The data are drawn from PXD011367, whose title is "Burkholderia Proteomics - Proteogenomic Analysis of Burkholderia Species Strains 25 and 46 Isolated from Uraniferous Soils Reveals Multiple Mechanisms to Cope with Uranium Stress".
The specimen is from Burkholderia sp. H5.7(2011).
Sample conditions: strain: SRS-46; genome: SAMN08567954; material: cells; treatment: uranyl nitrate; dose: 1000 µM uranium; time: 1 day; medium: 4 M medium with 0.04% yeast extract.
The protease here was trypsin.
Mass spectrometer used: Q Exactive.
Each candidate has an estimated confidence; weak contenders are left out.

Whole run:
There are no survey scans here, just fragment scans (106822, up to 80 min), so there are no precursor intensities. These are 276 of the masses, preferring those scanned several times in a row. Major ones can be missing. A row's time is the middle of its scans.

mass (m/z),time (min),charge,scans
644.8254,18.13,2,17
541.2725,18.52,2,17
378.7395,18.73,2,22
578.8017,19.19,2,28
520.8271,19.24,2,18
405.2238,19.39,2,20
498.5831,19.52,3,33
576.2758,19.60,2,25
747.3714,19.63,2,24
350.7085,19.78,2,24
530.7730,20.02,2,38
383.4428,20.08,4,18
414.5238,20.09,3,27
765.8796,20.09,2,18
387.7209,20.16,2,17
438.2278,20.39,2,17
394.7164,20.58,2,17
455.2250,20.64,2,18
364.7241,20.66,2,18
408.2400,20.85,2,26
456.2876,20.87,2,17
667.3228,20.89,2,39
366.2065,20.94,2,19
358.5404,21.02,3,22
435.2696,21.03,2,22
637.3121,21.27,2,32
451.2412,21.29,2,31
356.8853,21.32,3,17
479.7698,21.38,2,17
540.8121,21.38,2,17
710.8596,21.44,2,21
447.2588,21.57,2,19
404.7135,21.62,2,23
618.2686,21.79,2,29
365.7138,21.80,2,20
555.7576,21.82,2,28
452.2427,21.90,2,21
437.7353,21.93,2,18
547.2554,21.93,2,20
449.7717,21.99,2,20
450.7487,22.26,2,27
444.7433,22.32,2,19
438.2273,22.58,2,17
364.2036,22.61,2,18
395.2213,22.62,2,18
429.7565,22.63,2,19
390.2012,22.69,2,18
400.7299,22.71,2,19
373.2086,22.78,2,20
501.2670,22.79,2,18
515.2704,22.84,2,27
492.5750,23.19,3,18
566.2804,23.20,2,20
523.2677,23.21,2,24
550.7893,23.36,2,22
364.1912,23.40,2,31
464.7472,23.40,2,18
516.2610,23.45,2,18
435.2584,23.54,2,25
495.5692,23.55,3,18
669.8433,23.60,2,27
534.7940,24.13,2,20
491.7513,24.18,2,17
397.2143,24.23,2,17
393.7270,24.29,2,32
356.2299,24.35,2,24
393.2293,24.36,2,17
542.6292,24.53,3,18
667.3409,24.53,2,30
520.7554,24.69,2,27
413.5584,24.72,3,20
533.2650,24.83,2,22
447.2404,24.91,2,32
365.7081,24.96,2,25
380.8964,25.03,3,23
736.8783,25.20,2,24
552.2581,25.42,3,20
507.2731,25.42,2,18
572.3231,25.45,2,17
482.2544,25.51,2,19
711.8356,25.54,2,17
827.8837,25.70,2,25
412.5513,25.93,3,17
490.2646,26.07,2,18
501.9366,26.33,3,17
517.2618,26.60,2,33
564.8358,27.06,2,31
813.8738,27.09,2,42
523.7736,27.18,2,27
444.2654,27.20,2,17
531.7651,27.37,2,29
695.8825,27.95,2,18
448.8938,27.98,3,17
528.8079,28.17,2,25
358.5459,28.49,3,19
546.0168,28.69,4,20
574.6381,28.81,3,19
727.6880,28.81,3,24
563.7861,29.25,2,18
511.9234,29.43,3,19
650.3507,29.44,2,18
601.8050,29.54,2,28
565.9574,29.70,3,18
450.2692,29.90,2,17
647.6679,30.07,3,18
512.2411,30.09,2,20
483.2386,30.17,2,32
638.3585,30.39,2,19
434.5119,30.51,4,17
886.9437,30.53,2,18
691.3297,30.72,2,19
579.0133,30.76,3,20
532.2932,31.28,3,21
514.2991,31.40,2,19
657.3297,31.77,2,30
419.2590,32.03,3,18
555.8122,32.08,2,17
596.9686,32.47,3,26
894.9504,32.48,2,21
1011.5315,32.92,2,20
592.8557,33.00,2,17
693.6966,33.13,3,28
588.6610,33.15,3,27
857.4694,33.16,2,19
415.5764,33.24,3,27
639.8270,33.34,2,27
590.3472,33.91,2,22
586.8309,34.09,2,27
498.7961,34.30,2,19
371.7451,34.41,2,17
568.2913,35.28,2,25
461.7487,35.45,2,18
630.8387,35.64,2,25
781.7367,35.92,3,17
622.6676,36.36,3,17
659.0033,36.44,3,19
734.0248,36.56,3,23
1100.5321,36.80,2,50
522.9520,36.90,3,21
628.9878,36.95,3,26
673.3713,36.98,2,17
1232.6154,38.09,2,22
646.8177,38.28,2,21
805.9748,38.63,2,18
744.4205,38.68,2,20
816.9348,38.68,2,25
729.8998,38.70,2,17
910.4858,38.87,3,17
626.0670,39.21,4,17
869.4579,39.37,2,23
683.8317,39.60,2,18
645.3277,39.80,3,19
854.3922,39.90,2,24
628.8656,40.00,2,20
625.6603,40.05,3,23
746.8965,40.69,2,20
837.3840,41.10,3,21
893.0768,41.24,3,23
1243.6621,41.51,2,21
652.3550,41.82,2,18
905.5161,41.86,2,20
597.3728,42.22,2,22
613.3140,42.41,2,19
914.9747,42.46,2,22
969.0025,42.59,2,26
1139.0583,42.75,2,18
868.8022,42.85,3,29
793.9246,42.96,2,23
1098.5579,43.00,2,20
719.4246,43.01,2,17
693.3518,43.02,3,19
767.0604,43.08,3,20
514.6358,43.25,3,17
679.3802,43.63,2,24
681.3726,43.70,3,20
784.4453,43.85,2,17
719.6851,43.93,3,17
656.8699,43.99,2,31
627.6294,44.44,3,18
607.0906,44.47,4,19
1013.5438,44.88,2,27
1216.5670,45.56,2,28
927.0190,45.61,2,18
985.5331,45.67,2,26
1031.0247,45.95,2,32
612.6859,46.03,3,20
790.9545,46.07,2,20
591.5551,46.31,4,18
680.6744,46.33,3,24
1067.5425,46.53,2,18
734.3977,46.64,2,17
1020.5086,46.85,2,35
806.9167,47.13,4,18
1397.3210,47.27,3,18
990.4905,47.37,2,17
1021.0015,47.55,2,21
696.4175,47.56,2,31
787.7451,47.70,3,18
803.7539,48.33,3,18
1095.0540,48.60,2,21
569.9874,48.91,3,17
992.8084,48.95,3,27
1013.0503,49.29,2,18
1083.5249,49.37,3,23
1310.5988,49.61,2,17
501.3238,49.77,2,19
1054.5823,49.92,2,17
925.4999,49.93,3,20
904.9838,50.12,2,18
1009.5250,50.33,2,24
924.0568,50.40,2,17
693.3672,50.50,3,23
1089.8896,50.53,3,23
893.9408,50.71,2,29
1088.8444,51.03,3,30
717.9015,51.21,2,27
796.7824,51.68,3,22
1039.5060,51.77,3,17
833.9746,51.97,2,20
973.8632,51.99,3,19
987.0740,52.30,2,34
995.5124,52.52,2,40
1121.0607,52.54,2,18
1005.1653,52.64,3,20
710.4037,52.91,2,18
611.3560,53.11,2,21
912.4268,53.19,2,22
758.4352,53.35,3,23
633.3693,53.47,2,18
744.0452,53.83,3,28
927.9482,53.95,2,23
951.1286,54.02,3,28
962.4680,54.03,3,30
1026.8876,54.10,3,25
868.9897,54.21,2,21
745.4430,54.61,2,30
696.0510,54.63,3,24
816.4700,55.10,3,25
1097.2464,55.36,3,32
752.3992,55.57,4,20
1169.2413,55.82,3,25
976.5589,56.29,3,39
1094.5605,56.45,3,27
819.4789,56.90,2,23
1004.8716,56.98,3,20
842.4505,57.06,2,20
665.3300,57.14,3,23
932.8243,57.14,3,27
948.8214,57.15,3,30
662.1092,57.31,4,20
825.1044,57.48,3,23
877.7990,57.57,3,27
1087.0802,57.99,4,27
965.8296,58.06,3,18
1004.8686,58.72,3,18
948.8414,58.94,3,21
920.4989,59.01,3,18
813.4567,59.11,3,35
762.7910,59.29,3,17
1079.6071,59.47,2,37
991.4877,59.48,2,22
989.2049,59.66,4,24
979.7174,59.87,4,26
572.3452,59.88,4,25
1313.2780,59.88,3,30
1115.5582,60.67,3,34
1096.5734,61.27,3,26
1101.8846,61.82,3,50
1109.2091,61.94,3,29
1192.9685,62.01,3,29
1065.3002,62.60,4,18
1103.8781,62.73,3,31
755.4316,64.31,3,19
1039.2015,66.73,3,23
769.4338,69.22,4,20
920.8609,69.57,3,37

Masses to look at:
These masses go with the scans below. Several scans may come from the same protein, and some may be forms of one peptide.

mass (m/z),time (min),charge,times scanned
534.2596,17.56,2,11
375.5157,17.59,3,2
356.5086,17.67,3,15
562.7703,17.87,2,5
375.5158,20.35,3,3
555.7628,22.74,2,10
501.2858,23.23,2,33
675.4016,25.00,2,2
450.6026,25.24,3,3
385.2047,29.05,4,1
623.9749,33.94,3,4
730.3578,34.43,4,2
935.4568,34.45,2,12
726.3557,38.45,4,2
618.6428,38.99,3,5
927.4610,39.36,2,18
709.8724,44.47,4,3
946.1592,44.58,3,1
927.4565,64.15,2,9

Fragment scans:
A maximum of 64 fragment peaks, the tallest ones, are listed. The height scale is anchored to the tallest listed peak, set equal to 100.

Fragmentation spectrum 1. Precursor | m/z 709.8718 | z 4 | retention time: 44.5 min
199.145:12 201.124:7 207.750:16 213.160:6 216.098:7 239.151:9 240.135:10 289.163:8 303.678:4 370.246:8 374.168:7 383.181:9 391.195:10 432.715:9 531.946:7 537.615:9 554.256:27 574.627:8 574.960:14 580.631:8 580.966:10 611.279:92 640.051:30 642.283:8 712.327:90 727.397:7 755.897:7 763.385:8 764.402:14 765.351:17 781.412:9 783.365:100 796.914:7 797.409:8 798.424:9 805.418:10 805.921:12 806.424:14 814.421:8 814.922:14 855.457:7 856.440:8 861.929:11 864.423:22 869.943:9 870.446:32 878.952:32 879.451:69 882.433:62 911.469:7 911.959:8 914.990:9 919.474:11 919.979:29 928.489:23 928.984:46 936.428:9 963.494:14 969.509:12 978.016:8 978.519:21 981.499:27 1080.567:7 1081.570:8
Proposed peptides: not identified

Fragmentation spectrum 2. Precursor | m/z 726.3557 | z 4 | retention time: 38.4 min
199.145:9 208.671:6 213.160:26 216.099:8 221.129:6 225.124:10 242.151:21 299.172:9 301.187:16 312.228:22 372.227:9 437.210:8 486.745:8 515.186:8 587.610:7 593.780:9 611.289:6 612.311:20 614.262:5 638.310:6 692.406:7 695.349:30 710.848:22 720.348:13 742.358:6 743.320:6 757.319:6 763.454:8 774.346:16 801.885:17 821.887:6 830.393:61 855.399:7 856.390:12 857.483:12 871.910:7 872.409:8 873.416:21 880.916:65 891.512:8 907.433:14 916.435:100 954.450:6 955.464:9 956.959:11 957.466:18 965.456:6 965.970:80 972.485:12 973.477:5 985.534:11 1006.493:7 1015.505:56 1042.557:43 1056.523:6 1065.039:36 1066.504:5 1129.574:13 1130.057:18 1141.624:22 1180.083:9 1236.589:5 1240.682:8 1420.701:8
Proposed peptides: {"IQGMNTEVVVATGYTDRIGSDKYNDR": "99%"}
Protein: OmpA-like domain-containing protein (WK53_21615, A0AAW3NJX5, Burkholderia ubonensis)
Annotation: VV internal (199.145); NT internal (216.099); b2-NH3 (225.124); b2 (242.151); b3 (299.172); y15^3 (587.610); y16^3 (611.289); y10^2 (612.311); y5 (695.349); y12^2 (720.348); b7-NH3 (757.319); b7 (774.346); y13^2 (801.885); y14-NH3^2 (821.887); y14^2 (830.393); b8-H2O (855.399); b8-NH3 (856.390); y15-H2O^2 (871.910); y15-NH3^2 (872.409); b8 (873.416); y15^2 (880.916); y16-H2O^2 (907.433); y16^2 (916.435); b9-NH3 (955.464); y17-H2O^2 (956.959); y17-H2O^2+i (957.466); y17^2 (965.970); b9 (972.485); y18-H2O^2 (1006.493); y18^2 (1015.505); y19-NH3^2 (1056.523); y19^2 (1065.039); y21^2 (1180.083)

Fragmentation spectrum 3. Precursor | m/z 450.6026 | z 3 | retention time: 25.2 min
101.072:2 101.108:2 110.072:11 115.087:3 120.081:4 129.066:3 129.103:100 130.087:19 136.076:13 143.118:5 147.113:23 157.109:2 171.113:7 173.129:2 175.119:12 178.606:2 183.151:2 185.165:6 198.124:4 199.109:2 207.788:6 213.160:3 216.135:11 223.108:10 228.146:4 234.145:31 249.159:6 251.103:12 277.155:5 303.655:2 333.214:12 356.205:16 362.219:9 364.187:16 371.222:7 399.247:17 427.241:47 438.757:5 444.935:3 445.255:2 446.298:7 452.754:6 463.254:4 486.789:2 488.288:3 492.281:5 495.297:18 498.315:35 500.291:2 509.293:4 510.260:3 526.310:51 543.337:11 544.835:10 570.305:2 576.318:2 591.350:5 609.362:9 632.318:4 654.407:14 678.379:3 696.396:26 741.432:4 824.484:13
Proposed peptides: {"RAQAVKSYLVSK": "99%"}
Protein: OmpA-like domain-containing protein (WK53_21615, A0AAW3NJX5, Burkholderia ubonensis)
Annotation: imm. Q (101.072); imm. K (101.108); y1-H2O (129.103); y1-NH3 (130.087); imm. Y (136.076); AV-CO internal (143.118); y1 (147.113); AV internal (171.113); b3^2 (178.606); LV-CO internal (185.165); LV internal (213.160); y2-H2O (216.135); SY-CO internal (223.108); b2 (228.146); y2 (234.145); YL-CO internal (249.159); SY internal (251.103); YL internal (277.155); y3 (333.214); b3 (356.205); b7-H2O^2 (362.219); SYL internal (364.187); b7^2 (371.222); a4 (399.247); b4 (427.241); y4 (446.298); b8^2 (452.754); SYLV internal (463.254); KSYL internal (492.281); a5 (498.315); b9-H2O^2 (500.291); b9^2 (509.293); b5 (526.310); y5-H2O (591.350); y5 (609.362); b6 (654.407); y6-H2O (678.379); y6 (696.396); b7 (741.432); y7 (824.484)

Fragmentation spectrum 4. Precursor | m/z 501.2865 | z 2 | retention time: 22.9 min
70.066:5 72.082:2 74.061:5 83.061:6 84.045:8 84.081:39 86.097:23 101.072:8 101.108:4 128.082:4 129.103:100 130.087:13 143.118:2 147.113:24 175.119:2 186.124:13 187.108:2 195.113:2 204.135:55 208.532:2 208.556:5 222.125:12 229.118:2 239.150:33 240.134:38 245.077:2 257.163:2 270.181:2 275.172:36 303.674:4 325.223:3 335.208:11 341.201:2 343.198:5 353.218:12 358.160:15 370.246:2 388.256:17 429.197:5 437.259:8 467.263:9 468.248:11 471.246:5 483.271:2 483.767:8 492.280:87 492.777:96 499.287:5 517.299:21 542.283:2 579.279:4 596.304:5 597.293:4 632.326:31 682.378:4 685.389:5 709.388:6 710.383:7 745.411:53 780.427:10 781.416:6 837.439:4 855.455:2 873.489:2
Proposed peptides: none found

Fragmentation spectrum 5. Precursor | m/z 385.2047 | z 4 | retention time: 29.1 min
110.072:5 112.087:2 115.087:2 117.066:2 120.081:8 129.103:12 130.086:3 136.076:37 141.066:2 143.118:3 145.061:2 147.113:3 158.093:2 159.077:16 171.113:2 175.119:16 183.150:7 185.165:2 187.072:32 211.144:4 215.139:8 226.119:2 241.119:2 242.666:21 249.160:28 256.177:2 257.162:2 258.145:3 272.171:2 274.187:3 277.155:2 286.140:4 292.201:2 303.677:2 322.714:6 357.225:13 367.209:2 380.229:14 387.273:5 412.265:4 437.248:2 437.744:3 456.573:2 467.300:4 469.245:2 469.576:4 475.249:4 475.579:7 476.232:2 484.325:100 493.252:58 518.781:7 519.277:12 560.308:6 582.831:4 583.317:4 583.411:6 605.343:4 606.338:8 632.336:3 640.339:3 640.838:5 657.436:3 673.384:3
Proposed peptides: {"IGSDKYN(deam)DRLSLR": "90%"}
Protein: OmpA-like domain-containing protein (WK53_21615, A0AAW3NJX5, Burkholderia ubonensis)
Annotation: imm. R-NH3 (112.087); imm. Y (136.076); a2 (143.118); y1-NH3 (158.093); b2 (171.113); y1 (175.119); b3 (258.145); y5^2 (322.714); y3-H2O (357.225); y6^2 (380.229); y7^2 (437.744); y11^3 (456.573); y12^3 (475.579); y8^2 (519.277); y9^2 (583.317); y10^2 (640.838)

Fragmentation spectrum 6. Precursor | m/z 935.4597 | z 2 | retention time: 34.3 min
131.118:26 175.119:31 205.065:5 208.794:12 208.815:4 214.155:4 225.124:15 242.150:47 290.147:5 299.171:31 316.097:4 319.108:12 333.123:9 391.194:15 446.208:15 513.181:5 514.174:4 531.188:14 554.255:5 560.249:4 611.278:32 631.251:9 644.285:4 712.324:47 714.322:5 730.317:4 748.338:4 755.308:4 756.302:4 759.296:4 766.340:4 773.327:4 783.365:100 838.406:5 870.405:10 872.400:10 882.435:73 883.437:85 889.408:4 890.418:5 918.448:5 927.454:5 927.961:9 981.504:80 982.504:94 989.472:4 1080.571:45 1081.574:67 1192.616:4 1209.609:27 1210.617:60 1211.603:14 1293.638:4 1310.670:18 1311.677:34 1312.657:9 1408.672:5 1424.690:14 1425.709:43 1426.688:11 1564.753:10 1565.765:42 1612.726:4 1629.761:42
Proposed peptides: {"IQGM(ox)NTEVVVATGYTDR": "99%"}
Protein: OmpA-like domain-containing protein (WK53_21615, A0AAW3NJX5, Burkholderia ubonensis)
Annotation: y1 (175.119); GM(ox) internal (205.065); a2 (214.155); b2-NH3 (225.124); b2 (242.150); y2 (290.147); b3 (299.171); GM(ox)N internal (319.108); QGM(ox) internal (333.123); y3 (391.194); b4 (446.208); y4 (554.255); b5 (560.249); y5 (611.278); y6 (712.324); y7-NH3 (766.340); y7 (783.365); y16-NH3^2 (870.405); y8 (882.435); b8 (889.408); y9 (981.504); y9+i (982.504); y10 (1080.571); y11 (1209.609); y12-NH3 (1293.638); y12 (1310.670); y13 (1424.690); y15-CH4SO (1564.753)

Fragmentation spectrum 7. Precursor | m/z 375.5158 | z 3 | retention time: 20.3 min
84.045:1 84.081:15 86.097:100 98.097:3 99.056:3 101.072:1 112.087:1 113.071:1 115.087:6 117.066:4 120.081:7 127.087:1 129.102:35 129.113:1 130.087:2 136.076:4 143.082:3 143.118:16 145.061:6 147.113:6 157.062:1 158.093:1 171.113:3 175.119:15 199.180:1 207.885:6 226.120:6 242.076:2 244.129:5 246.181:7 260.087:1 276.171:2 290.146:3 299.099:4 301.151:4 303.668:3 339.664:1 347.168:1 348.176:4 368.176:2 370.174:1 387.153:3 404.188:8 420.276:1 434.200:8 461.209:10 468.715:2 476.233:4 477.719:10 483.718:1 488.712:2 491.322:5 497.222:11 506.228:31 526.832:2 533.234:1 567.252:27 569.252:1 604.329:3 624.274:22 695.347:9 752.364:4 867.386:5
Relative to scan 5, this peptide measures about 413.26 Da lighter. The peaks in common include that scan's b2 and y1. Shifted by that mass, divided by the ion's charge: scan 5's y10^2 to 434.200 (y6^2 here).
Proposed peptides: {"IGSD(cam)KYNDR": "70%"}
Protein: OmpA-like domain-containing protein (WK53_21615, A0AAW3NJX5, Burkholderia ubonensis), if the peptide is right
Annotation: imm. K-NH3 (84.081); imm. L/I (86.097); imm. R-NH3 (112.087); GS-CO internal (117.066); imm. R (129.113); imm. Y (136.076); a2 (143.118); GS internal (145.061); y1-NH3 (158.093); b2 (171.113); y1 (175.119); SD(cam)-H2O internal (242.076); SD(cam) internal (260.087); y2 (290.146); D(cam)K internal (301.151); y5-NH3^2 (339.664); y5^2 (348.176); y3 (404.188); y6^2 (434.200); y7-H2O^2 (468.715); y7^2 (477.719); y8-H2O^2 (497.222); y8^2 (506.228); y4 (567.252); y5 (695.347)

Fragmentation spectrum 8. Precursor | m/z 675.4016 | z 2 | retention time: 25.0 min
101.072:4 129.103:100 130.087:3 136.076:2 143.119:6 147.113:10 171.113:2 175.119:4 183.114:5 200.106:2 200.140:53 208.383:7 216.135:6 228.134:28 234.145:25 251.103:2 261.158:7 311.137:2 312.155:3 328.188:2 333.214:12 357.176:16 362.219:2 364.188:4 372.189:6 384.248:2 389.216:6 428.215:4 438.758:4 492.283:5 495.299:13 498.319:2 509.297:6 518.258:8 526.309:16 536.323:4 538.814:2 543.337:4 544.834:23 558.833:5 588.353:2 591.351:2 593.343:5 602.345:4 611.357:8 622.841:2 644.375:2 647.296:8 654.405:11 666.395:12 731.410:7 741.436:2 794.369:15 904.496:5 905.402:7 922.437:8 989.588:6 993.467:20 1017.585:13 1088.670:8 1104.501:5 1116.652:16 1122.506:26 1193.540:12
The same neutral mass as scan 3, in a different charge state and at about the same time. Recurring here: that scan's b5, b6, b7, b9^2, y1, y2 and y3.
Proposed peptides: {"RAQAVKSYLVSK": "99%"}
Protein: OmpA-like domain-containing protein (WK53_21615, A0AAW3NJX5, Burkholderia ubonensis)
Annotation: imm. Q (101.072); y1-H2O (129.103); y1-NH3 (130.087); imm. Y (136.076); y1 (147.113); y2-H2O (216.135); y2 (234.145); y3 (333.214); b7-H2O^2 (362.219); SYL internal (364.188); KSYL internal (492.283); a5 (498.319); b9^2 (509.297); b5 (526.309); b10^2 (558.833); y5-H2O (591.351); b11-H2O^2 (593.343); b11^2 (602.345); b6 (654.405); parent-H2O^2 (666.395); b7 (741.436); b8 (904.496); a9 (989.588); b9 (1017.585); b10 (1116.652)

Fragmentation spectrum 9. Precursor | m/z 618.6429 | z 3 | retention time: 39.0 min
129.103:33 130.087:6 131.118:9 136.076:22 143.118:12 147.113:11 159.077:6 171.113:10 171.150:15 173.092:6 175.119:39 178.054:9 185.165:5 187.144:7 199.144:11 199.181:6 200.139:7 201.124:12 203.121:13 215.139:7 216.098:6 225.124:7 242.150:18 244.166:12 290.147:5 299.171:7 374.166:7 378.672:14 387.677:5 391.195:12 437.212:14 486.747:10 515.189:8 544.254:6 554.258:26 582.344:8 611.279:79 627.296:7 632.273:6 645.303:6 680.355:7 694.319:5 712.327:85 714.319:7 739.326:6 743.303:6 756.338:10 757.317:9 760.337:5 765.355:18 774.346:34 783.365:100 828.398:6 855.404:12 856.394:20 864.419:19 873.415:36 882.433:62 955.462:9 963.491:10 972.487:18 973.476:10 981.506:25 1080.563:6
Relative to scan 6, this peptide measures about 16.00 Da lighter. The peaks in common include that scan's y3, y4, y5, y6, y7, y8, y9 and y10. Moved by the same mass: that scan's b5 to 544.254, b8 to 873.415.
Proposed peptides: {"IQGMNTEVVVATGYTDR": "99%"}
Protein: OmpA-like domain-containing protein (WK53_21615, A0AAW3NJX5, Burkholderia ubonensis)
Annotation: imm. Y (136.076); VA-CO internal (143.118); TG internal (159.077); VA internal (171.113); VV-CO internal (171.150); AT internal (173.092); y1 (175.119); VV internal (199.144); NT internal (216.098); b2-NH3 (225.124); b2 (242.150); y2 (290.147); b3 (299.171); y3-NH3 (374.166); y3 (391.195); b5 (544.254); y4 (554.258); y5 (611.279); b6-H2O (627.296); b6 (645.303); y6-H2O (694.319); y6 (712.327); b7-H2O (756.338); b7-NH3 (757.317); y7-H2O (765.355); b7 (774.346); y7 (783.365); b8-H2O (855.404); b8-NH3 (856.394); y8-H2O (864.419); b8 (873.415); y8 (882.433); b9-NH3 (955.462); y9-H2O (963.491); b9 (972.487); y9 (981.506); y10 (1080.563)

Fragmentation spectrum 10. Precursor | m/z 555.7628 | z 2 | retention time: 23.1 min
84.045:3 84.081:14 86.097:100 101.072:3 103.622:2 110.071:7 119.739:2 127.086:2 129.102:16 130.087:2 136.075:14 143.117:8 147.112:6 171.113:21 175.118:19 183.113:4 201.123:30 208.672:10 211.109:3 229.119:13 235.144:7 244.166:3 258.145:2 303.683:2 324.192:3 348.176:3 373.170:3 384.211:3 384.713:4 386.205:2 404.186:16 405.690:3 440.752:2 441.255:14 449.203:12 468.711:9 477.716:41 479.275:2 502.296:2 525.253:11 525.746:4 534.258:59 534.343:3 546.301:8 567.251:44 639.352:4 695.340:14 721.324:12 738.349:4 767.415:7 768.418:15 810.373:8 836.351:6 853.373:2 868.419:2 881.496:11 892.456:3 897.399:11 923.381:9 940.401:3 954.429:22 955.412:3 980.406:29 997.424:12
Relative to scan 5, this peptide measures about 427.28 Da lighter. Recurring here: that scan's b2, b3 and y1.
Proposed peptides: {"IGSDK(carb)YNDR": "55%", "(carb)-IGSDKYNDR": "35%"}
Protein: OmpA-like domain-containing protein (WK53_21615, A0AAW3NJX5, Burkholderia ubonensis)
Annotation (top candidate): imm. L/I (86.097); imm. Y (136.075); a2 (143.117); b2 (171.113); y1 (175.118); b3 (258.145); b4 (373.170); y3 (404.186); b8^2 (468.711); y4 (567.251); y5-NH3 (721.324); y5 (738.349); y6-NH3 (836.351); y6 (853.373); y7-NH3 (923.381); y7 (940.401); y8-NH3 (980.406); y8 (997.424)

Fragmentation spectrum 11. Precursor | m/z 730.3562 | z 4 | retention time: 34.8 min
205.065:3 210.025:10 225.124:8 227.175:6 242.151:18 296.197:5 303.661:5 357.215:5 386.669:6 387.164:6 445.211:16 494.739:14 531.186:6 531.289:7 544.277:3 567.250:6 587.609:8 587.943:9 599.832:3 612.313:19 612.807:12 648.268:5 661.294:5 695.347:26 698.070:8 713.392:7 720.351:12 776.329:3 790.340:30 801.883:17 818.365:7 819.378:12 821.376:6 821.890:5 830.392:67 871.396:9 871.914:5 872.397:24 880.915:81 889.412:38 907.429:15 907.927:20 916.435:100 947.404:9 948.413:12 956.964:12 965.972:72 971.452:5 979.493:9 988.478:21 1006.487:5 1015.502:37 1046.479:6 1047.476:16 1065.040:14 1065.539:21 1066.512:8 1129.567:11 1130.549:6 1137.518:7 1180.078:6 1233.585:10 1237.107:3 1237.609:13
Relative to scan 2, this peptide measures about 16.00 Da heavier. The peaks in common include that scan's y14^2, y15^2, y15^3, y16^2, y17^2, y18^2, y19^2 and y21^2. Moved by the same mass: scan 2's b7 to 790.340, b8 to 889.412, b9 to 988.478.
Proposed peptides: {"IQGM(ox)NTEVVVATGYTDRIGSDKYNDR": "99%"}
Protein: OmpA-like domain-containing protein (WK53_21615, A0AAW3NJX5, Burkholderia ubonensis)
Annotation: GM(ox) internal (205.065); b2-NH3 (225.124); b2 (242.151); y3-NH3 (387.164); y4 (567.250); y15^3 (587.609); y15^3+i (587.943); y10^2 (612.313); b6 (661.294); y5 (695.347); y12^2 (720.351); b7 (790.340); y13^2 (801.883); y14-H2O^2 (821.376); y14-NH3^2 (821.890); y14^2 (830.392); b8-H2O (871.396); y15-H2O^2 (871.914); b8-NH3 (872.397); y15^2 (880.915); b8 (889.412); y16-H2O^2 (907.429); y16-NH3^2 (907.927); y16^2 (916.435); y17-H2O^2 (956.964); y17^2 (965.972); b9-NH3 (971.452); b9 (988.478); y18-H2O^2 (1006.487); y18^2 (1015.502); y19^2 (1065.040); y19^2+i (1065.539); y20^2 (1129.567); y21^2 (1180.078); y22^2 (1237.107)

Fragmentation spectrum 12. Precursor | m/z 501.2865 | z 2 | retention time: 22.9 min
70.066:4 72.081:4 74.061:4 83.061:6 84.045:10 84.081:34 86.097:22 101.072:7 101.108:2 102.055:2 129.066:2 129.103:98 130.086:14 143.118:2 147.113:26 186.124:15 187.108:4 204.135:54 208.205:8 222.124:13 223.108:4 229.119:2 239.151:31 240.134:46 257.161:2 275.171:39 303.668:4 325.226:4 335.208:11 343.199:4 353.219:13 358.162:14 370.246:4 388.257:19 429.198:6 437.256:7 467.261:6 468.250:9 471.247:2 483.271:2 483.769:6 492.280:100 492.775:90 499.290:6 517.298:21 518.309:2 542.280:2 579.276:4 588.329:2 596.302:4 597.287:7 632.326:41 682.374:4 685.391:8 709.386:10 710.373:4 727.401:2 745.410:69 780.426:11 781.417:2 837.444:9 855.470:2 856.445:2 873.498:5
Proposed peptides: unknown

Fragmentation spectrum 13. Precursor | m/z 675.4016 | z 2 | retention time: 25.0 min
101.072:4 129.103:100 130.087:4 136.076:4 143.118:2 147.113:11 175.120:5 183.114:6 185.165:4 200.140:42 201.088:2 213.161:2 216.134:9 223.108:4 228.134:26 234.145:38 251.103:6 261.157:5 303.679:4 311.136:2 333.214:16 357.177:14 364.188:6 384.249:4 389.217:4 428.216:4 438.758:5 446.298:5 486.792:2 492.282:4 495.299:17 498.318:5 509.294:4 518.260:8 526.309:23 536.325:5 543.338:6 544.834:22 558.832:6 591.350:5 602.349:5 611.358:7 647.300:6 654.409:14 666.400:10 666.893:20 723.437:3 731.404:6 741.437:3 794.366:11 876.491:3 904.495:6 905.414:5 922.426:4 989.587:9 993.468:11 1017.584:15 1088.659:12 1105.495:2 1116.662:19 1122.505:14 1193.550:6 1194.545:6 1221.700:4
Same precursor as scan 8 and at about the same time. The peaks in common include scan 8's b9, b9^2, b10, b10^2, b11^2, y1, y2 and y3.
Proposed peptides: {"RAQAVKSYLVSK": "99%"}
Protein: OmpA-like domain-containing protein (WK53_21615, A0AAW3NJX5, Burkholderia ubonensis)
Annotation: imm. Q (101.072); y1-H2O (129.103); y1-NH3 (130.087); imm. Y (136.076); y1 (147.113); y2-H2O (216.134); y2 (234.145); y3 (333.214); SYL internal (364.188); y4 (446.298); KSYL internal (492.282); a5 (498.318); b9^2 (509.294); b5 (526.309); b10^2 (558.832); y5-H2O (591.350); b11^2 (602.349); b6 (654.409); parent-H2O^2 (666.400); parent-NH3^2 (666.893); b7-H2O (723.437); b7 (741.437); b8 (904.495); a9 (989.587); b9 (1017.584); a10 (1088.659); b10 (1116.662)

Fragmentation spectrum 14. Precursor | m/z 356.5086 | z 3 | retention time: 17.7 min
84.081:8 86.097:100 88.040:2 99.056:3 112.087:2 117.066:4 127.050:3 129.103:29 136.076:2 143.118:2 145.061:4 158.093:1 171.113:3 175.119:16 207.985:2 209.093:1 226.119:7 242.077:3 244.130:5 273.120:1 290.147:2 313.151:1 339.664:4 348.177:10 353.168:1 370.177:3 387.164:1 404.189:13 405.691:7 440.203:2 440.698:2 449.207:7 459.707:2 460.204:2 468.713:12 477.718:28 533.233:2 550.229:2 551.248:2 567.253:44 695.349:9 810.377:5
Against scan 5, the neutral mass is about 470.29 Da lighter. The peaks in common include that scan's b2 and y1. Moved by the same mass, divided by the ion's charge: that scan's y9^2 to 348.177 (y5^2 here), y10^2 to 405.691 (y6^2 here).
Proposed peptides: {"IGSDKYNDR": "99%"}
Protein: OmpA-like domain-containing protein (WK53_21615, A0AAW3NJX5, Burkholderia ubonensis)
Annotation: imm. K-NH3 (84.081); imm. L/I (86.097); imm. D (88.040); imm. R-NH3 (112.087); GS-CO internal (117.066); GS-H2O internal (127.050); imm. Y (136.076); a2 (143.118); GS internal (145.061); y1-NH3 (158.093); b2 (171.113); y1 (175.119); DK internal (244.130); y2-NH3 (273.120); y2 (290.147); y5-NH3^2 (339.664); y5^2 (348.177); y3-NH3 (387.164); y3 (404.189); y6^2 (405.691); y7-H2O^2 (440.203); y7-NH3^2 (440.698); y7^2 (449.207); y8-H2O^2 (468.713); y8^2 (477.718); y4-NH3 (550.229); y4 (567.253); y5 (695.349); y6 (810.377)

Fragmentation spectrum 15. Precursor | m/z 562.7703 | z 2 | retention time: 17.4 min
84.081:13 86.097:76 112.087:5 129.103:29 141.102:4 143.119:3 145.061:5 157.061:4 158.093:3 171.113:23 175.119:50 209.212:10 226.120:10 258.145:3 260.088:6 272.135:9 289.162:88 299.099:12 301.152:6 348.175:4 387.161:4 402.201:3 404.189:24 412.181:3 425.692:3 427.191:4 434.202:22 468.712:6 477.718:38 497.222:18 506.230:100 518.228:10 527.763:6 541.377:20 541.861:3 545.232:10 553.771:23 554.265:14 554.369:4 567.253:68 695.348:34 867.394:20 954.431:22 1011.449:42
Against scan 14, this peptide measures about 57.02 Da heavier. Shared peaks include scan 14's b2, y1, y3, y4, y5 and y5^2. Shifted by that mass, divided by the ion's charge: scan 14's y6 to 867.394, y6^2 to 434.202, y7^2 to 477.718, y8^2 to 506.230.
Proposed peptides: {"IGSD(cam)KYNDR": "75%"}
Protein: OmpA-like domain-containing protein (WK53_21615, A0AAW3NJX5, Burkholderia ubonensis), if the peptide is right
Annotation: imm. K-NH3 (84.081); imm. L/I (86.097); imm. R-NH3 (112.087); a2 (143.119); GS internal (145.061); y1-NH3 (158.093); b2 (171.113); y1 (175.119); b3 (258.145); SD(cam) internal (260.088); y2-H2O (272.135); D(cam)K internal (301.152); y5^2 (348.175); y3-NH3 (387.161); y3 (404.189); b4-H2O (412.181); y6-NH3^2 (425.692); y6^2 (434.202); y7-H2O^2 (468.712); y7^2 (477.718); y8-H2O^2 (497.222); y8^2 (506.230); parent-H2O^2 (553.771); y4 (567.253); y5 (695.348); y6 (867.394); y7 (954.431); y8 (1011.449)

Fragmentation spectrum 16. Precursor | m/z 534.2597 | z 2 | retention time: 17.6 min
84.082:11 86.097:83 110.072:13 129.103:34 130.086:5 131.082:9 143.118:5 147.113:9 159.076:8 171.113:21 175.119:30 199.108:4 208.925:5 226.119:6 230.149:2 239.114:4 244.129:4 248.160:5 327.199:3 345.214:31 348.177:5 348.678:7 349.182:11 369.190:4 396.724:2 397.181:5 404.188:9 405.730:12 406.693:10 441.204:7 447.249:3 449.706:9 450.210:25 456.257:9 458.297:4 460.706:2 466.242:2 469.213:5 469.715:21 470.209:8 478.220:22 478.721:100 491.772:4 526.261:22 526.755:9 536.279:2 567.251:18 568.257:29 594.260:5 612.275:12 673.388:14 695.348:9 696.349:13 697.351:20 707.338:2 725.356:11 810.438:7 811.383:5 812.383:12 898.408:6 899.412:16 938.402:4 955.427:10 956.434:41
Same neutral mass as scan 14, in a different charge state and at about the same time. The peaks in common include that scan's b2, y1, y3, y4, y5 and y5^2.
Proposed peptides: {"IGSDKYNDR": "99%"}
Protein: OmpA-like domain-containing protein (WK53_21615, A0AAW3NJX5, Burkholderia ubonensis)
Annotation: imm. K-NH3 (84.082); imm. L/I (86.097); a2 (143.118); b2 (171.113); y1 (175.119); a3 (230.149); y5^2 (348.177); y6-NH3^2 (397.181); y3 (404.188); y4 (567.251); y5 (695.348)

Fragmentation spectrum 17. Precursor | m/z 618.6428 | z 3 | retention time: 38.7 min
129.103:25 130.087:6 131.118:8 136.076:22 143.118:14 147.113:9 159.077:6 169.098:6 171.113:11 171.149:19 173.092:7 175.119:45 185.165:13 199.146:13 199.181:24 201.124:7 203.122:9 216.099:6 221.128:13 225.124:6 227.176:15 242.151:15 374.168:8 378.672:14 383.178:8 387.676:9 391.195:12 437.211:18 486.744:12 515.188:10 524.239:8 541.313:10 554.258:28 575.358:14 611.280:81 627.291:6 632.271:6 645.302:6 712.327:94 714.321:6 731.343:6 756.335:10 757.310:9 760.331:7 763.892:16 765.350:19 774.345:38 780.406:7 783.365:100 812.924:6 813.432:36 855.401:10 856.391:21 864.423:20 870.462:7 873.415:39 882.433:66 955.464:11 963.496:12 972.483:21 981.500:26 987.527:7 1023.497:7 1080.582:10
The same precursor as scan 9 and at about the same time. Shared peaks include that scan's y1, y3, y4, y5, y6, y7, y8 and y9.
Proposed peptides: {"IQGMNTEVVVATGYTDR": "99%"}
Protein: OmpA-like domain-containing protein (WK53_21615, A0AAW3NJX5, Burkholderia ubonensis)
Annotation: imm. Y (136.076); VA-CO internal (143.118); TG internal (159.077); VA internal (171.113); VV-CO internal (171.149); AT internal (173.092); y1 (175.119); VV internal (199.146); NT internal (216.099); b2-NH3 (225.124); b2 (242.151); y3-NH3 (374.168); y7-H2O^2 (383.178); y3 (391.195); y4 (554.258); y5 (611.280); b6-H2O (627.291); b6 (645.302); y6 (712.327); b7-H2O (756.335); y7-H2O (765.350); b7 (774.345); y7 (783.365); b8-H2O (855.401); b8-NH3 (856.391); y8-H2O (864.423); b8 (873.415); y8 (882.433); b9-NH3 (955.464); y9-H2O (963.496); b9 (972.483); y9 (981.500)

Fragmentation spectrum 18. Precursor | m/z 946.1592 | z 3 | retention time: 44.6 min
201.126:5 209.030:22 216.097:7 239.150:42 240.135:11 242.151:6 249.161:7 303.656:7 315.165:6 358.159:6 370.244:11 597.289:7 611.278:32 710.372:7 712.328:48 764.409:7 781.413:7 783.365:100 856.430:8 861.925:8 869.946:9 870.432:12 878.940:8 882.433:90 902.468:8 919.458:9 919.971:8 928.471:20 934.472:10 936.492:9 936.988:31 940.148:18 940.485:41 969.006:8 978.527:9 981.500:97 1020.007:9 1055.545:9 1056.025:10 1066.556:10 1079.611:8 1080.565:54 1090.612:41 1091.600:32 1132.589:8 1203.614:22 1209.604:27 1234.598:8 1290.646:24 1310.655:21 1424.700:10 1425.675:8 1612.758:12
Proposed peptides: unknown

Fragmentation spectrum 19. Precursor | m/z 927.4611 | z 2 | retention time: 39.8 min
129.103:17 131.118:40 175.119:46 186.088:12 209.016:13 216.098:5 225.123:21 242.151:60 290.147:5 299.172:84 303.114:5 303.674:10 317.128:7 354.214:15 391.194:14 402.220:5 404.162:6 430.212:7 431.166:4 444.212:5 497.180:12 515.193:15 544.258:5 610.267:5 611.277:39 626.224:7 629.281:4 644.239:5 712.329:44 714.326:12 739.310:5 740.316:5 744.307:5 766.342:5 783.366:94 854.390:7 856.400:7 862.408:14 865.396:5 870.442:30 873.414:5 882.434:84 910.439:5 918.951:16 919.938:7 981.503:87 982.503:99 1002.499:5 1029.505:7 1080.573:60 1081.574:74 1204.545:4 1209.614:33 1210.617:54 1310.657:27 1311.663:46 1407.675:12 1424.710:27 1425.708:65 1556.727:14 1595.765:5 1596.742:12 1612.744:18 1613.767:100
Same neutral mass as scan 9, in a different charge state. Shared peaks include scan 9's y2, y3, y5, y6, y7, y8, y9 and y10.
Proposed peptides: {"IQGMNTEVVVATGYTDR": "99%"}
Protein: OmpA-like domain-containing protein (WK53_21615, A0AAW3NJX5, Burkholderia ubonensis)
Annotation: y1 (175.119); QG internal (186.088); NT internal (216.098); b2-NH3 (225.123); b2 (242.151); y2 (290.147); b3 (299.172); GMN internal (303.114); QGM internal (317.128); y3 (391.194); a4 (402.220); GMNT internal (404.162); b4 (430.212); NTEV internal (444.212); b5 (544.258); y5 (611.277); y6 (712.329); y7-NH3 (766.342); y7 (783.366); y16-NH3^2 (862.408); b8 (873.414); y8 (882.434); parent-NH3^2 (918.951); y9 (981.503); y9+i (982.503); y10 (1080.573); y10+i (1081.574); y11 (1209.614); y12 (1310.657); y13-NH3 (1407.675); y13 (1424.710)

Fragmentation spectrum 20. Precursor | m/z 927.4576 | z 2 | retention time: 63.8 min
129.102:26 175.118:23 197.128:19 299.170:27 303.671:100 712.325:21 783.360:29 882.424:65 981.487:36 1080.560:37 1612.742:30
The same neutral mass as scan 17, in a different charge state, but 25 min later. The peaks in common include that scan's y1, y6, y7, y8 and y9.
Proposed peptides: {"IQGMNTEVVVATGYTDR": "99%"}
Protein: OmpA-like domain-containing protein (WK53_21615, A0AAW3NJX5, Burkholderia ubonensis)
Annotation: y1 (175.118); b3 (299.170); y6 (712.325); y7 (783.360); y8 (882.424); y9 (981.487); y10 (1080.560); y15 (1612.742)

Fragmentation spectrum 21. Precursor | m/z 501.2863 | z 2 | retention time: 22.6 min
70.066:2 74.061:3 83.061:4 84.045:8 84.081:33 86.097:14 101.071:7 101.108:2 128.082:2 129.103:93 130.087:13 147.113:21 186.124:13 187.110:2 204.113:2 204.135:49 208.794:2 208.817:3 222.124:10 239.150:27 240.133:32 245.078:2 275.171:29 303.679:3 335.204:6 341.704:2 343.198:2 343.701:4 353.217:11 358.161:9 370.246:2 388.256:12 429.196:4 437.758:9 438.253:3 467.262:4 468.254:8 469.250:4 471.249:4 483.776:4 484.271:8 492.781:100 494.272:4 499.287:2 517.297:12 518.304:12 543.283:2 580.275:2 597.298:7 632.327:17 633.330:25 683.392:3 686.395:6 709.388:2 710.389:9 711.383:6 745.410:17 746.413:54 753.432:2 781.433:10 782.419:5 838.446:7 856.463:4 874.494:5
Proposed peptides: unidentified

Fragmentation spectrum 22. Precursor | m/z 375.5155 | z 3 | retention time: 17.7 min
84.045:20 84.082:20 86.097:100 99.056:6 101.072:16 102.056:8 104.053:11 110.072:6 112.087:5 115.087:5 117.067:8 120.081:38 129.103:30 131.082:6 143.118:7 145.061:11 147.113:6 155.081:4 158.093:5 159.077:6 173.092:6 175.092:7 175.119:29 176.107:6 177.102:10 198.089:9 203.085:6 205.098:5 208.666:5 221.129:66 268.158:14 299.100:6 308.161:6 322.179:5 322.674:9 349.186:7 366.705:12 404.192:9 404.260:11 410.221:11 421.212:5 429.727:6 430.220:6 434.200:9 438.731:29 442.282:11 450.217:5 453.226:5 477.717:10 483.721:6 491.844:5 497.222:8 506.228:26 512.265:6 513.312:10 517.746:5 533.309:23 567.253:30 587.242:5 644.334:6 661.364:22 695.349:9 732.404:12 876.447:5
Against scan 16, the neutral mass is about 57.02 Da heavier. Shared peaks include that scan's y1, y3, y4 and y5.
Proposed peptides: {"IGSD(cam)KYNDR": "85%"}
Protein: OmpA-like domain-containing protein (WK53_21615, A0AAW3NJX5, Burkholderia ubonensis)
Annotation: imm. K-NH3 (84.082); imm. L/I (86.097); imm. R-NH3 (112.087); a2 (143.118); y1-NH3 (158.093); y1 (175.119); y3 (404.192); y6^2 (434.200); y7^2 (477.717); y8-H2O^2 (497.222); y8^2 (506.228); y4 (567.253); y5 (695.349)

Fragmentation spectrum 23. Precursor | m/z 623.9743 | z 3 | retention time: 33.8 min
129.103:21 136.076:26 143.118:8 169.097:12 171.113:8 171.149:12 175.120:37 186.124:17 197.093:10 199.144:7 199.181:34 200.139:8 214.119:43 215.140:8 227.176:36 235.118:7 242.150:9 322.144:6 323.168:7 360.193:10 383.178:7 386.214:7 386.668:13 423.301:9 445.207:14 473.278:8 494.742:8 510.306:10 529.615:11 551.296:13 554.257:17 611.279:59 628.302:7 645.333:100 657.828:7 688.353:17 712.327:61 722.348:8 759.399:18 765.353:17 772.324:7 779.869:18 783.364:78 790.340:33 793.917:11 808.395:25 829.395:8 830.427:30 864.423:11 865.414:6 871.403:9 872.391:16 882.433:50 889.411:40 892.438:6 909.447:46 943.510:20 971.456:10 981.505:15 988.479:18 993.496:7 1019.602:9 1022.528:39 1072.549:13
The same neutral mass as scan 6, at another charge. Recurring here: scan 6's b8, y1, y4, y5, y6, y7, y8 and y9.
Proposed peptides: {"IQGM(ox)NTEVVVATGYTDR": "99%"}
Protein: OmpA-like domain-containing protein (WK53_21615, A0AAW3NJX5, Burkholderia ubonensis)
Annotation: imm. Y (136.076); VA-CO internal (143.118); VA internal (171.113); VV-CO internal (171.149); y1 (175.120); VV internal (199.144); b2 (242.150); y7-H2O^2 (383.178); y4 (554.257); y5 (611.279); y6 (712.327); y7-H2O (765.353); b7-H2O (772.324); y7 (783.364); b7 (790.340); y8-H2O (864.423); y8-NH3 (865.414); b8-H2O (871.403); b8-NH3 (872.391); y8 (882.433); b8 (889.411); b9-NH3 (971.456); y9 (981.505); b9 (988.479)

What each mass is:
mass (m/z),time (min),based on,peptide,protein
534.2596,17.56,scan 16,IGSDKYNDR,OmpA-like domain-containing protein (A0AAW3NJX5)
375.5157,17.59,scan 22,IGSD(cam)KYNDR,OmpA-like domain-containing protein (A0AAW3NJX5)
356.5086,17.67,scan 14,IGSDKYNDR,OmpA-like domain-containing protein (A0AAW3NJX5)
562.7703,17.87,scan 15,IGSD(cam)KYNDR (uncertain),"OmpA-like domain-containing protein (A0AAW3NJX5), if the peptide is right"
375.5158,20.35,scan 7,IGSD(cam)KYNDR (uncertain),"OmpA-like domain-containing protein (A0AAW3NJX5), if the peptide is right"
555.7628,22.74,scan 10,IGSDK(carb)YNDR (site uncertain),OmpA-like domain-containing protein (A0AAW3NJX5)
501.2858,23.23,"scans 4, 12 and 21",no label,-
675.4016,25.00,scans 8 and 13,RAQAVKSYLVSK,OmpA-like domain-containing protein (A0AAW3NJX5)
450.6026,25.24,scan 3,RAQAVKSYLVSK,OmpA-like domain-containing protein (A0AAW3NJX5)
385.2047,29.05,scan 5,IGSDKYN(deam)DRLSLR,OmpA-like domain-containing protein (A0AAW3NJX5)
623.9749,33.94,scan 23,IQGM(ox)NTEVVVATGYTDR,OmpA-like domain-containing protein (A0AAW3NJX5)
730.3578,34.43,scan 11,IQGM(ox)NTEVVVATGYTDRIGSDKYNDR,OmpA-like domain-containing protein (A0AAW3NJX5)
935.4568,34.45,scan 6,IQGM(ox)NTEVVVATGYTDR,OmpA-like domain-containing protein (A0AAW3NJX5)
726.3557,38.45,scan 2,IQGMNTEVVVATGYTDRIGSDKYNDR,OmpA-like domain-containing protein (A0AAW3NJX5)
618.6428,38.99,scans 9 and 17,IQGMNTEVVVATGYTDR,OmpA-like domain-containing protein (A0AAW3NJX5)
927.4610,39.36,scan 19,IQGMNTEVVVATGYTDR,OmpA-like domain-containing protein (A0AAW3NJX5)
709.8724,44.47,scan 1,no label,-
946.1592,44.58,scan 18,no label,-
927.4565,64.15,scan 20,IQGMNTEVVVATGYTDR,OmpA-like domain-containing protein (A0AAW3NJX5)

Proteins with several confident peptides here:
- Scans 2, 3, 5, 6, 8, 9, 10, 11, 13, 14, 16, 17, 19, 20, 22 and 23: 5 peptides of OmpA-like domain-containing protein (WK53_21615, A0AAW3NJX5, Burkholderia ubonensis). These scans cover residues 124-165 of its 223 residues. Scans 7 and 15 may belong here too.